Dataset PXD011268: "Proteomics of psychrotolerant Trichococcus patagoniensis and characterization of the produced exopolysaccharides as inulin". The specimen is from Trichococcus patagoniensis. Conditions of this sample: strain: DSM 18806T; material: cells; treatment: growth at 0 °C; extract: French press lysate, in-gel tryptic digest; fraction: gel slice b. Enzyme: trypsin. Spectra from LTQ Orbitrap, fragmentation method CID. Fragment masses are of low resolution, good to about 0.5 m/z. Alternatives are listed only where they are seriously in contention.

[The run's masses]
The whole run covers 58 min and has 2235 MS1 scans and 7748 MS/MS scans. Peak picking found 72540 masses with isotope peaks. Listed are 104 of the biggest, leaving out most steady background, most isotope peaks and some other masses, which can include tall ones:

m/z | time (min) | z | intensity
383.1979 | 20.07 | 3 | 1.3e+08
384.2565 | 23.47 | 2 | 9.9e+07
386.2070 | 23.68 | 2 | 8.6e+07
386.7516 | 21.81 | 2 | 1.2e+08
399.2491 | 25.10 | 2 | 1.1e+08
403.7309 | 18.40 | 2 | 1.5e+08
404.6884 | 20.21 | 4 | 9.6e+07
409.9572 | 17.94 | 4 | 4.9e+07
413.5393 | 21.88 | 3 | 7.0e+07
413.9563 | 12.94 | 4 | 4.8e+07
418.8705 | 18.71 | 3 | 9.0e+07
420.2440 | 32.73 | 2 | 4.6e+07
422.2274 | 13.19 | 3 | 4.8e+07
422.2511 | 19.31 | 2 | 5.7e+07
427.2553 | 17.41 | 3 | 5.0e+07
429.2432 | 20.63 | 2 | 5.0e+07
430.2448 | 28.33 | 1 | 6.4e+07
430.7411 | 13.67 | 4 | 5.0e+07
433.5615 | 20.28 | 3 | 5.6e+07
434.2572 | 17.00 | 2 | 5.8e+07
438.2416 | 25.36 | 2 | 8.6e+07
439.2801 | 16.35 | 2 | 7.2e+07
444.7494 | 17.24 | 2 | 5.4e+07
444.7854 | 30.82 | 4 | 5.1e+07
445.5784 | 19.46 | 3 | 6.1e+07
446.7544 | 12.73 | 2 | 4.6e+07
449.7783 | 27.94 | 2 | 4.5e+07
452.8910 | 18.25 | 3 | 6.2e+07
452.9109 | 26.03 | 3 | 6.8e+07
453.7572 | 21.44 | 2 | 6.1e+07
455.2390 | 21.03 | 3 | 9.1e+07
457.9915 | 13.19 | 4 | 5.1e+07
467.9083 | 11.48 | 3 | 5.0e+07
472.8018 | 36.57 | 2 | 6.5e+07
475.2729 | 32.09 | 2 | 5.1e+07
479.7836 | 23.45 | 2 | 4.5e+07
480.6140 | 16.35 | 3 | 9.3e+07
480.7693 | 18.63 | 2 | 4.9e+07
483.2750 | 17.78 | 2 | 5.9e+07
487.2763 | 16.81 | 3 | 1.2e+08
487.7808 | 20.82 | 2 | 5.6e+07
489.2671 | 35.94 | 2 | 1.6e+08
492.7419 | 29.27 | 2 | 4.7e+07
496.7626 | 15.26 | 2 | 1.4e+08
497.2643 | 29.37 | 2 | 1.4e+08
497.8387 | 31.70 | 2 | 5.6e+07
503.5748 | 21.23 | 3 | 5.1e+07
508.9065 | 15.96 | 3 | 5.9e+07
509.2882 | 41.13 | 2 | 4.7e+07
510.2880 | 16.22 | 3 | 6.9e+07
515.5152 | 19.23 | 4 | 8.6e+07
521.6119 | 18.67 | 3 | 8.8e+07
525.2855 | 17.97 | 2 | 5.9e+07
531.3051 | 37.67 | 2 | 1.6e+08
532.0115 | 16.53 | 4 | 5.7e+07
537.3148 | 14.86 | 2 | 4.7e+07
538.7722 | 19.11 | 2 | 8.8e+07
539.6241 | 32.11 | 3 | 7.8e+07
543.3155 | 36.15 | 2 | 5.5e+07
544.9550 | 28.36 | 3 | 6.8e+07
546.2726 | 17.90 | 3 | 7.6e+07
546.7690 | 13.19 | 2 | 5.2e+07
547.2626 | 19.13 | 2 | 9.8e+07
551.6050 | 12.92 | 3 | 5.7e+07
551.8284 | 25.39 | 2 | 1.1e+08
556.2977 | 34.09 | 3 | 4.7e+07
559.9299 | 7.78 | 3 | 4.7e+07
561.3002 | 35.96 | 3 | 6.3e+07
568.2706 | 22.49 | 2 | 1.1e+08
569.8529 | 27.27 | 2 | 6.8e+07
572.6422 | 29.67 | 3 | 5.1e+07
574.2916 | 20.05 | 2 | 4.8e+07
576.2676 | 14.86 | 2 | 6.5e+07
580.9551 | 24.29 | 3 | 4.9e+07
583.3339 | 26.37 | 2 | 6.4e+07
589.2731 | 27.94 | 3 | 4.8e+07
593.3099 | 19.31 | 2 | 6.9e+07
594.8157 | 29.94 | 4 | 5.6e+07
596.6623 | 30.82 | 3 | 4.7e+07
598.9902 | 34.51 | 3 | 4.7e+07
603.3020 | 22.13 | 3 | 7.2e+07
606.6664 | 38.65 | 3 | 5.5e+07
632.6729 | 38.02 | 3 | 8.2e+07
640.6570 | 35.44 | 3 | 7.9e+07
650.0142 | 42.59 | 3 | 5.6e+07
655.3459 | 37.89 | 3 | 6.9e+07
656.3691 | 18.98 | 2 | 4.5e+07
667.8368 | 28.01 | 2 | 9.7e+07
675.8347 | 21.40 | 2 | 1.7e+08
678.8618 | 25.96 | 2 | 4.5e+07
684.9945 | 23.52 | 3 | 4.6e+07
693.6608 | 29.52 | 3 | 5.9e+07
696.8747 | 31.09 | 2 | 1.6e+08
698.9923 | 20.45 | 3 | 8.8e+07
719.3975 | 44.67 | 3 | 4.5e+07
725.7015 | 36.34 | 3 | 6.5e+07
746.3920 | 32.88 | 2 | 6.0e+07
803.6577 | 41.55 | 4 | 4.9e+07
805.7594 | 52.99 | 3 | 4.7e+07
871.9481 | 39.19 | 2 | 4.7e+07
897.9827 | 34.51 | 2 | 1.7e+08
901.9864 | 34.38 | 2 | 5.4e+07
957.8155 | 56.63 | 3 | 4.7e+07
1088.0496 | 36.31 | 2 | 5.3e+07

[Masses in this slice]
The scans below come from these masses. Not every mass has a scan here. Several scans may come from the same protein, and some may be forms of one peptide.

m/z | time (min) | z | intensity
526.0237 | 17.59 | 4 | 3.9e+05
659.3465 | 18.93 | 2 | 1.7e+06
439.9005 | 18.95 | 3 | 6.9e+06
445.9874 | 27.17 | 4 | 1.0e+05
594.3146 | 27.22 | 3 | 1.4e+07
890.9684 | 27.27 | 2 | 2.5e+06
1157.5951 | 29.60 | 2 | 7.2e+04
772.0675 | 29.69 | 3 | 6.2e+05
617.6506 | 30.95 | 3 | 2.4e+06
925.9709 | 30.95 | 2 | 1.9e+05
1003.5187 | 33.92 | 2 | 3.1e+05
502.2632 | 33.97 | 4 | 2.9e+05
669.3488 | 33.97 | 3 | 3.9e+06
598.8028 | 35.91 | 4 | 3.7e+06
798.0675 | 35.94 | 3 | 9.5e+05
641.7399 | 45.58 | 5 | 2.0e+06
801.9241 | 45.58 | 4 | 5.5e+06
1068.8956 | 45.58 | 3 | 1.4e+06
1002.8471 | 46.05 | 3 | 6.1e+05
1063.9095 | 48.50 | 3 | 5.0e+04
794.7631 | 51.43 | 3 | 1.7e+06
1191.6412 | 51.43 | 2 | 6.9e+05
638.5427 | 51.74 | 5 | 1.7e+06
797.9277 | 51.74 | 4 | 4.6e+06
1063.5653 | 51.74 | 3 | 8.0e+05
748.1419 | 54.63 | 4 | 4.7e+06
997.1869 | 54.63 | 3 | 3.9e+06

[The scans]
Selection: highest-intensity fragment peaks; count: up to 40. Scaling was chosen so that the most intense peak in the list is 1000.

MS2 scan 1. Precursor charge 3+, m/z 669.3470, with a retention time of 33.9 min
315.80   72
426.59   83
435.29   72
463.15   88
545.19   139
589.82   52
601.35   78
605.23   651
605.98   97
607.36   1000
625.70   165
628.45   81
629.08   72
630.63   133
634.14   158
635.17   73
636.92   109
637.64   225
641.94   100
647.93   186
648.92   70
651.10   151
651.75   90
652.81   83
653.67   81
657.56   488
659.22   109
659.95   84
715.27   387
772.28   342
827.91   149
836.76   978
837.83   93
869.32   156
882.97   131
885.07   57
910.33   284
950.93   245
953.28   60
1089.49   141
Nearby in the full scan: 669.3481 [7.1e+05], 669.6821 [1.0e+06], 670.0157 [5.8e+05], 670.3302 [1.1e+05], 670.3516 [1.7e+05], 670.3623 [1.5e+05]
Candidate sequences:
1. DAM[Oxidation]ENGVLAGYPLVDVKAK, probability 99%
Protein: Elongation factor G (fusA, A0A2T5IP98)
Fragment matches:
ion	m/z
b3-H2O	315.80
y8 2+	435.29
y10 2+	545.19
y17 3+	607.36
y12-H2O 2+	628.45
b6	634.14
b6 M+1	635.17
y12 2+	637.64
y6	659.22
y14 2+	715.27
y7	772.28
y16-H2O 2+	827.91
y16 2+	836.76
y8	869.32
y17 2+	910.33
y10	1089.49

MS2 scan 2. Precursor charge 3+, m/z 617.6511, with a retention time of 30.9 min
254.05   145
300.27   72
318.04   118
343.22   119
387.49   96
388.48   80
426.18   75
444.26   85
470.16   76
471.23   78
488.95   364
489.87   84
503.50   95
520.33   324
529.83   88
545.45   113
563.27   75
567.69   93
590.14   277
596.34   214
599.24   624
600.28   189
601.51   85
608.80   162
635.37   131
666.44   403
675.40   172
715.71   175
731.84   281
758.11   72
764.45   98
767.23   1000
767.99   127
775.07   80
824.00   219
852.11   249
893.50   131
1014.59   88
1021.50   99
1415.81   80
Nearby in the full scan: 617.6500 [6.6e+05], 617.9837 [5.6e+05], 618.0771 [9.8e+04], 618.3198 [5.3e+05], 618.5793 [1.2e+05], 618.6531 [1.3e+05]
Candidate sequences:
1. M[Oxidation]GIALQKLSEEDPTFR, probability 99%
Protein: Elongation factor G (fusA, A0A2T5IP98)
Fragment matches:
ion	m/z
b3-H2O	300.27
b3	318.04
y4	520.33
b11 2+	608.80
y5	635.37
b12 2+	666.44
y11 2+	675.40
y12 2+	731.84
y6	764.45
y13 2+	767.23
y14 2+	824.00
y7	893.50

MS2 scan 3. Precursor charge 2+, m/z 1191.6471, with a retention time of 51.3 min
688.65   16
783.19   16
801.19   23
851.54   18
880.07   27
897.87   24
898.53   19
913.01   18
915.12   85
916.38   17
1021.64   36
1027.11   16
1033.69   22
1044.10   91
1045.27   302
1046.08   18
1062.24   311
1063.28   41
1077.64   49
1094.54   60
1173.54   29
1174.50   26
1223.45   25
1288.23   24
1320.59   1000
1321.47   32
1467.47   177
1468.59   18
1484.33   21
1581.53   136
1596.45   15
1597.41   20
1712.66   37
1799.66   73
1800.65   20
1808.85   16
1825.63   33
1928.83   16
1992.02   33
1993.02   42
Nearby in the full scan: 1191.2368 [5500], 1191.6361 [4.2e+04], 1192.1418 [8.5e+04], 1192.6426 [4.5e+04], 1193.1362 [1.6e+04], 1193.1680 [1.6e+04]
Candidate sequences:
1. QVILESMNFPEPVIEVAIEPK, probability 99%
Protein: Elongation factor G (fusA, A0A2T5IP98)
Fragment matches:
ion	m/z
b7-H2O	783.19
b7	801.19
y8-H2O	880.07
b8	915.12
y18 2+	1021.64
b9-H2O	1044.10
b9-NH3	1045.27
b9-NH3 M+1	1046.08
b9	1062.24
b9 M+1	1063.28
y10	1094.54
y11	1223.45
b11	1288.23
y12	1320.59
y12 M+1	1321.47
y13 or b13-NH3	1467.47
b13	1484.33
y14	1581.53
b14	1597.41
y15	1712.66
y16	1799.66
y16 M+1	1800.65
b16	1825.63

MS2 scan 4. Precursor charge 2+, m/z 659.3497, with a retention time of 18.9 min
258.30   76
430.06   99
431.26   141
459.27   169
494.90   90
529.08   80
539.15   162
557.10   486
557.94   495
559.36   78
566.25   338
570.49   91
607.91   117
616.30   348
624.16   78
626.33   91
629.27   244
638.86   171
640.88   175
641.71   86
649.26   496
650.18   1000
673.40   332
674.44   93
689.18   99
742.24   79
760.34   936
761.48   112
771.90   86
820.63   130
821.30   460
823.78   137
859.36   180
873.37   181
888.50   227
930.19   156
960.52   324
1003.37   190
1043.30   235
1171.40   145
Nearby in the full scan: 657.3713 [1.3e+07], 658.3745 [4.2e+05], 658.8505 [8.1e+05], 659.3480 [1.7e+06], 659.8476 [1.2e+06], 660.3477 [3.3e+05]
Candidate sequences:
1. ADQDKMGIALQK, probability 99%
Protein: Elongation factor G (fusA, A0A2T5IP98)
Fragment matches:
ion	m/z
b4	430.06
y4	459.27
b5	557.94
y10 2+	566.25
y11 2+	624.16
y6	629.27
precursor-H2O 2+	650.18
b6	689.18
y7-H2O	742.24
y7	760.34
y7 M+1	761.48
b8	859.36
y8	888.50
b9	930.19
y9	1003.37
b10	1043.30
b11	1171.40

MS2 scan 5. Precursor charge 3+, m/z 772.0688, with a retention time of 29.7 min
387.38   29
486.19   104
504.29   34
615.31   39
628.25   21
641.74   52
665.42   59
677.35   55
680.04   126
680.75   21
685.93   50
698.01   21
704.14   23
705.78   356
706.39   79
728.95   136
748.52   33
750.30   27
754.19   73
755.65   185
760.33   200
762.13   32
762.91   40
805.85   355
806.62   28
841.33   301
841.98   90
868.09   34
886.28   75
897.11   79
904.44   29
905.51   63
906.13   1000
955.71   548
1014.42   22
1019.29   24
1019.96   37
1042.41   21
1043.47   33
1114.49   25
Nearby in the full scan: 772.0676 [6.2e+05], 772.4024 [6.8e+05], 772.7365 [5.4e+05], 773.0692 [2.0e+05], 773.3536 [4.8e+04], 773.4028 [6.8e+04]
Candidate sequences:
1. EFKVEATVGAPQVSYRETFR, probability 90%
Protein: Elongation factor G (fusA, A0A2T5IP98)
Fragment matches:
ion	m/z
b4-H2O	486.19
b4	504.29
b5-H2O	615.31
y10 2+	641.74
y11 2+	677.35
y18 3+	680.04
y12 2+	705.78
y13 2+	755.65
y14 2+	805.85
y15 2+	841.33
b8	904.44
y16 2+	906.13
y17 2+	955.71

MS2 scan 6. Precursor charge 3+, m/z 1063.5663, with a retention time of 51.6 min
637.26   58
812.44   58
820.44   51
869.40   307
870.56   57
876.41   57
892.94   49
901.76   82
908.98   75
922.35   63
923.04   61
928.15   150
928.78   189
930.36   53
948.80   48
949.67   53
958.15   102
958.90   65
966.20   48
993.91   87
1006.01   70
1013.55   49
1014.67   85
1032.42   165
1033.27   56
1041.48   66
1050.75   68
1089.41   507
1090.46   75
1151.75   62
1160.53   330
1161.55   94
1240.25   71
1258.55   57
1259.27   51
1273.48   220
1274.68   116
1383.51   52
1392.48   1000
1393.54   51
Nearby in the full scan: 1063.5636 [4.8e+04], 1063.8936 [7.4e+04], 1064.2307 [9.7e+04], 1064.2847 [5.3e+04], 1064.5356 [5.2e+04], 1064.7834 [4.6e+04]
Compared with scan 1, the neutral mass is about 1182.66 Da heavier. The peaks in common include that scan's y8, y10 and y12 2+.
Candidate sequences:
1. EYIPAVEAGLRDAMENGVLAGYPLVDVKAK, probability 90%
Protein: Elongation factor G (fusA, A0A2T5IP98)
Fragment matches:
ion	m/z
y12 2+	637.26
y8	869.40
y8 M+1	870.56
b17 2+	908.98
y18-H2O 2+ or y27 3+	928.78
b9	930.36
b18 2+	958.15
y9	1032.42
y9 M+1	1033.27
b20-H2O 2+	1041.48
y10	1089.41
y10 M+1	1090.46
y11	1160.53
y11 M+1	1161.55
y24 2+	1258.55
y12	1273.48
y27 2+	1392.48

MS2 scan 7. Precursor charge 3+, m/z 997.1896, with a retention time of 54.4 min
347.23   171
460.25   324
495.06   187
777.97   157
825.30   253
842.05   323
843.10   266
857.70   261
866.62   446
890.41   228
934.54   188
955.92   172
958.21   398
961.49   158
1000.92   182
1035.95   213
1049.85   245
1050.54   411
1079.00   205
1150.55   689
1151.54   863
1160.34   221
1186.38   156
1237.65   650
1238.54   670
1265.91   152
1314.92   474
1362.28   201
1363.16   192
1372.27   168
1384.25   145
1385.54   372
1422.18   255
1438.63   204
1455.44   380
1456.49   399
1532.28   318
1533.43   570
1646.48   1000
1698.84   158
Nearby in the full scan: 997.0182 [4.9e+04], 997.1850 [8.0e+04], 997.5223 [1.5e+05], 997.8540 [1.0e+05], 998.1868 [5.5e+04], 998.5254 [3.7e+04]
Relative to scan 6, the neutral mass is about 199.13 Da lighter. Shared peaks include that scan's b18 2+. Moved by the same mass: scan 6's y10 to 890.41 (y8 here), y11 to 961.49 (y9 here).
Candidate sequences:
1. EYIPAVEAGLRDAMENGVLAGYPLVDVK, probability 90%
Protein: Elongation factor G (fusA, A0A2T5IP98)
Fragment matches:
ion	m/z
y4	460.25
y8	890.41
b18 2+	958.21
y9	961.49
b20 2+	1050.54
b21 2+	1079.00
b22-H2O 2+	1151.54
b22 2+	1160.34
b24 2+	1265.91
b25 2+ or b12	1314.92
b13	1385.54

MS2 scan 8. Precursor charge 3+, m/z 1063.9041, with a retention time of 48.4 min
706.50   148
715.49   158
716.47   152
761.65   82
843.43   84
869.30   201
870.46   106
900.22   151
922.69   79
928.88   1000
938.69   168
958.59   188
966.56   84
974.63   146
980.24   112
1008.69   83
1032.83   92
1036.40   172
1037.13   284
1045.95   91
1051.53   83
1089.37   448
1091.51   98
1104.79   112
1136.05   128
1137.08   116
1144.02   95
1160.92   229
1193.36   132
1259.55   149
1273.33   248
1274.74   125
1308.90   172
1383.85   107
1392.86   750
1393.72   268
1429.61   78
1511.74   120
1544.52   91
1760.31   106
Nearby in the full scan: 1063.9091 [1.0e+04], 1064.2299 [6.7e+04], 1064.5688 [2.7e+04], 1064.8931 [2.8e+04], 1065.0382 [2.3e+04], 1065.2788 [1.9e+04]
Compared with scan 6, this peptide measures about 1.01 Da heavier. Shared peaks include that scan's b18 2+, y8, y10, y12 and y27 2+.
Candidate sequences:
1. EYIPAVEAGLRDAMEN[Deamidated]GVLAGYPLVDVKAK, probability 80%
2. other, probability 20%
Protein: Elongation factor G (fusA, A0A2T5IP98), if the peptide is right
Fragment matches:
ion	m/z
y14 2+	715.49
y8	869.30
y8 M+1	870.46
b17-H2O 2+	900.22
y27-H2O 3+	922.69
y27 3+	928.88
y18 2+	938.69
b18 2+	958.59
y28 3+	966.56
y10	1089.37
b22 2+	1160.92
y24 2+	1259.55
y12	1273.33
y25 2+	1308.90
y27 2+	1392.86
y14	1429.61
y15	1544.52

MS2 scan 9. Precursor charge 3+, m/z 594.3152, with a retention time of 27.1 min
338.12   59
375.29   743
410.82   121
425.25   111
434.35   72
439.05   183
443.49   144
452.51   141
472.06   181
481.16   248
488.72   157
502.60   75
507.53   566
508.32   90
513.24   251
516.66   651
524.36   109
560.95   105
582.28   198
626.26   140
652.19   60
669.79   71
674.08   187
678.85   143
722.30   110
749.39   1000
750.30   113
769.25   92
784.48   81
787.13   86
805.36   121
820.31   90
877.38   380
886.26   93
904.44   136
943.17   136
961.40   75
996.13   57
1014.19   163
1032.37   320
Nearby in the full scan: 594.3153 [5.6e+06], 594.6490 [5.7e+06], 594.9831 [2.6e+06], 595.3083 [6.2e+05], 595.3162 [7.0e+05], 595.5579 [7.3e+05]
Against scan 5, the neutral mass is about 533.26 Da lighter. Shared peaks include scan 5's b8. Moved by the same mass, divided by the ion's charge: that scan's y10 2+ to 375.29 (y6 2+ here), y11 2+ to 410.82 (y7 2+ here), y12 2+ to 439.05 (y8 2+ here), y13 2+ to 488.72 (y9 2+ here), y18 3+ to 502.60 (y14 3+ here).
Candidate sequences:
1. EFKVEATVGAPQVSYR, probability 99%
Protein: Elongation factor G (fusA, A0A2T5IP98)
Fragment matches:
ion	m/z
y2	338.12
y6 2+	375.29
y7 2+	410.82
y3	425.25
y8 2+	439.05
b9 2+	481.16
y9 2+	488.72
y14 3+	502.60
b10 2+	516.66
y4	524.36
y5	652.19
b13-H2O 2+	669.79
b13 2+	678.85
b14 2+	722.30
y6	749.39
y6 M+1	750.30
b7	805.36
y7	820.31
y8	877.38
b8	904.44
b9	961.40
b10	1032.37

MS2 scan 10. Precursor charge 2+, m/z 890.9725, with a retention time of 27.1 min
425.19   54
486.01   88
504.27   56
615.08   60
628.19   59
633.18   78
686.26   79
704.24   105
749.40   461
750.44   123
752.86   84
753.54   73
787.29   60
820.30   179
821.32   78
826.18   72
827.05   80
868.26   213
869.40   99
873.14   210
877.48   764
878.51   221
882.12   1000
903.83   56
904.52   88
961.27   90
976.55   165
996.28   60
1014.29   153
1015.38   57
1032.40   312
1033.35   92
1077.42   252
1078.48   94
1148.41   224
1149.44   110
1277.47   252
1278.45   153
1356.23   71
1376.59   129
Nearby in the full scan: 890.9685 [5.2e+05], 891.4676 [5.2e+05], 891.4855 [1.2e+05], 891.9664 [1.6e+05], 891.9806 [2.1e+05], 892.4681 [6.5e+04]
The same neutral mass as scan 9, at another charge and at about the same time. Recurring here: that scan's b8, b9, b10, y3, y6, y7 and y8.
Candidate sequences:
1. EFKVEATVGAPQVSYR, probability 99%
Protein: Elongation factor G (fusA, A0A2T5IP98)
Fragment matches:
ion	m/z
y3	425.19
b4-H2O	486.01
b4	504.27
b5-H2O	615.08
b5	633.18
b6-H2O	686.26
b6	704.24
y6	749.40
y6 M+1	750.44
y14 2+	752.86
b7-H2O	787.29
y7	820.30
y7 M+1	821.32
y15 2+	826.18
y8	877.48
y8 M+1	878.51
precursor-H2O 2+	882.12
b8	904.52
b9	961.27
y9	976.55
b10-H2O	1014.29
b10	1032.40
b10 M+1	1033.35
y10	1077.42
y10 M+1	1078.48
y11	1148.41
y11 M+1	1149.44
y12	1277.47
y12 M+1	1278.45
y13	1376.59

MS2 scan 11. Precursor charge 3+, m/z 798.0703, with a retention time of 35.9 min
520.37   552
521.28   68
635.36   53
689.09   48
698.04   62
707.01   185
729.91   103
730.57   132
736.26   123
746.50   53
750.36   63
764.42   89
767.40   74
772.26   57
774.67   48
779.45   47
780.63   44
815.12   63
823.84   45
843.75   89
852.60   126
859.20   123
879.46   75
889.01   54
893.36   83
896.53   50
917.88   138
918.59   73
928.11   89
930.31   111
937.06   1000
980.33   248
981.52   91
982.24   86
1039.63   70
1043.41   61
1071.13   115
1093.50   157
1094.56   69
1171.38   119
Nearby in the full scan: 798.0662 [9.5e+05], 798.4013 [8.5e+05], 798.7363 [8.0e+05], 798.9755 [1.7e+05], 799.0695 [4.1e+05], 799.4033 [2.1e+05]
Relative to scan 4, the neutral mass is about 1074.50 Da heavier. Recurring here: scan 4's b6, b8, b9, b10 and b11.
Candidate sequences:
1. ADQDKMGIALQKLSEEDPTFR, probability 99%
Protein: Elongation factor G (fusA, A0A2T5IP98)
Fragment matches:
ion	m/z
y4	520.37
y4 M+1	521.28
y5	635.36
b6	689.09
b13 2+	707.01
y19 3+	736.26
b14 2+	750.36
y6	764.42
y13 2+	767.40
y14 2+	823.84
y15 2+	852.60
b8	859.20
b16 2+	879.46
y7	893.36
y16 2+	917.88
b17-H2O 2+	928.11
b9	930.31
b17 2+	937.06
y8	980.33
y8 M+1	981.52
y17 2+	982.24
y18 2+	1039.63
b10	1043.41
y9	1093.50
y9 M+1	1094.56
b11	1171.38

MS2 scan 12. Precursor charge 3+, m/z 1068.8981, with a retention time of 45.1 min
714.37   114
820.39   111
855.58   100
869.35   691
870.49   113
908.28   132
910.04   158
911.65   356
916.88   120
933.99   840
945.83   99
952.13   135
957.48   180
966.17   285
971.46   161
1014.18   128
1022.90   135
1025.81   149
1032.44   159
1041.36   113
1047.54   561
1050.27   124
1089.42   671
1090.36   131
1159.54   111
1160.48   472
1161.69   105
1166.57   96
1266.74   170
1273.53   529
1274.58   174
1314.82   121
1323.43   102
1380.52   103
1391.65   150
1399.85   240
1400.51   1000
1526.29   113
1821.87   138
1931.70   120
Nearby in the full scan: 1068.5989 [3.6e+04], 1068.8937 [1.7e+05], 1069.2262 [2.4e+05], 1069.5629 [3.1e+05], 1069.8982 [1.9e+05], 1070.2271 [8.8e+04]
Compared with scan 6, this peptide measures about 16.00 Da heavier. Shared peaks include that scan's y8, y9, y10 and y11. Shifted by that mass, divided by the ion's charge: that scan's b17 2+ to 916.88, b18 2+ to 966.17, y24 2+ to 1266.74, y27 2+ to 1400.51.
Candidate sequences:
1. EYIPAVEAGLRDAM[Oxidation]ENGVLAGYPLVDVKAK, probability 90%
Protein: Elongation factor G (fusA, A0A2T5IP98)
Fragment matches:
ion	m/z
y8	869.35
y8 M+1	870.49
b17-NH3 2+ or b17-H2O 2+	908.28
b17 2+	916.88
y27 3+	933.99
y18 2+	945.83
b18-H2O 2+	957.48
b18 2+	966.17
y28 3+	971.46
b19 2+	1022.90
y29 3+	1025.81
y9	1032.44
y10	1089.42
y10 M+1	1090.36
b22-H2O 2+	1159.54
y11	1160.48
y22 2+	1166.57
y24 2+	1266.74
y12 or b24 2+	1273.53
b25 2+	1323.43
b26 2+	1380.52
y27-NH3 2+ or y27-H2O 2+	1391.65
y27 2+	1400.51
b18	1931.70

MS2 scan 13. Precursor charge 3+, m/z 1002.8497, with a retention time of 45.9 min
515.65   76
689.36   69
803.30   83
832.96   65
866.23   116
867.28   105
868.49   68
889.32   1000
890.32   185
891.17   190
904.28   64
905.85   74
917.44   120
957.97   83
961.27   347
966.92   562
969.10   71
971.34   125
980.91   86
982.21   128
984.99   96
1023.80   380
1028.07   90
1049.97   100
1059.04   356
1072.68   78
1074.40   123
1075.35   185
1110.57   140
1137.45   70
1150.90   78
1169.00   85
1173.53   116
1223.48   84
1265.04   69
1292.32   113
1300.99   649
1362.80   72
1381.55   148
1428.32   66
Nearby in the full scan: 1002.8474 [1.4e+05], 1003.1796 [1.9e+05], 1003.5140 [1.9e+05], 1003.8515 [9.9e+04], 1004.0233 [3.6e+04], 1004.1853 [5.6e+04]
Against scan 7, this peptide measures about 16.98 Da heavier. Shared peaks include scan 7's y9. Moved by the same mass, divided by the ion's charge: scan 7's b18 2+ to 966.92, b20 2+ to 1059.04, b22 2+ to 1169.00.
Candidate sequences:
1. EYIPAVEAGLRDAM[Oxidation]EN[Deamidated]GVLAGYPLVDVK, probability 60%
2. other, probability 40%
Protein: Elongation factor G (fusA, A0A2T5IP98), if the peptide is right
Fragment matches:
ion	m/z
b16 2+	889.32
y17 2+	904.28
b17 2+	917.44
b18-H2O 2+	957.97
y9	961.27
b18 2+	966.92
y18 2+	982.21
b19 2+	1023.80
b20-H2O 2+	1049.97
b20 2+	1059.04
y10	1074.40
b22 2+	1169.00
y11	1173.53
b24-H2O 2+	1265.04
y25 2+	1300.99
b26 2+	1381.55

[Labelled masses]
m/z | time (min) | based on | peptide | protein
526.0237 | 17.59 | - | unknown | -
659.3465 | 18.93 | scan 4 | ADQDKMGIALQK | fusA
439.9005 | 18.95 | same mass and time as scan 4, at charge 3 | ADQDKMGIALQK | fusA
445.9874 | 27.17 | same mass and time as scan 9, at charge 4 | EFKVEATVGAPQVSYR | fusA
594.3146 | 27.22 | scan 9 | EFKVEATVGAPQVSYR | fusA
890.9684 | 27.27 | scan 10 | EFKVEATVGAPQVSYR | fusA
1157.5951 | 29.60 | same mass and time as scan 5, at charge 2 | EFKVEATVGAPQVSYRETFR | fusA
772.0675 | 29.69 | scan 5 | EFKVEATVGAPQVSYRETFR | fusA
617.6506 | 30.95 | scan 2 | M[Oxidation]GIALQKLSEEDPTFR | fusA
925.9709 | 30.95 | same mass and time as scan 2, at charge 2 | M[Oxidation]GIALQKLSEEDPTFR | fusA
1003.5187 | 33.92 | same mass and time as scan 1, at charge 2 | DAM[Oxidation]ENGVLAGYPLVDVKAK | fusA
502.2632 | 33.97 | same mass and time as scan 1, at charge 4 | DAM[Oxidation]ENGVLAGYPLVDVKAK | fusA
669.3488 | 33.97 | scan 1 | DAM[Oxidation]ENGVLAGYPLVDVKAK | fusA
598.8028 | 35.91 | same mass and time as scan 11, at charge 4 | ADQDKMGIALQKLSEEDPTFR | fusA
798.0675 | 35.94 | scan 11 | ADQDKMGIALQKLSEEDPTFR | fusA
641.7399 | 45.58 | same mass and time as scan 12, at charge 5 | EYIPAVEAGLRDAM[Oxidation]ENGVLAGYPLVDVKAK | fusA
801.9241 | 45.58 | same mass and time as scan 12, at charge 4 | EYIPAVEAGLRDAM[Oxidation]ENGVLAGYPLVDVKAK | fusA
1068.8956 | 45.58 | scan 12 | EYIPAVEAGLRDAM[Oxidation]ENGVLAGYPLVDVKAK | fusA
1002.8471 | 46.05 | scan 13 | EYIPAVEAGLRDAM[Oxidation]EN[Deamidated]GVLAGYPLVDVK (uncertain) | fusA, if the peptide is right
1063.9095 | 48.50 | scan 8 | EYIPAVEAGLRDAMEN[Deamidated]GVLAGYPLVDVKAK (uncertain) | fusA, if the peptide is right
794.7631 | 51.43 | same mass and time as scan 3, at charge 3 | QVILESMNFPEPVIEVAIEPK | fusA
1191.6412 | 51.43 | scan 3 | QVILESMNFPEPVIEVAIEPK | fusA
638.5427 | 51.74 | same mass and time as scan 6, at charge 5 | EYIPAVEAGLRDAMENGVLAGYPLVDVKAK | fusA
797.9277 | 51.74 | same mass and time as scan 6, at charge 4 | EYIPAVEAGLRDAMENGVLAGYPLVDVKAK | fusA
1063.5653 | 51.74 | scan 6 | EYIPAVEAGLRDAMENGVLAGYPLVDVKAK | fusA
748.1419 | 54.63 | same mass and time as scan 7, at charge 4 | EYIPAVEAGLRDAMENGVLAGYPLVDVK | fusA
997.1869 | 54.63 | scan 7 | EYIPAVEAGLRDAMENGVLAGYPLVDVK | fusA

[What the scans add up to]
- Scans 1, 2, 3, 4, 5, 6, 7, 9, 10, 11 and 12: 9 peptides of Elongation factor G (fusA, A0A2T5IP98). These scans cover residues 395-415, 418-438, 468-487 and 536-565 of its 696 residues. Scans 8 and 13 may belong here too.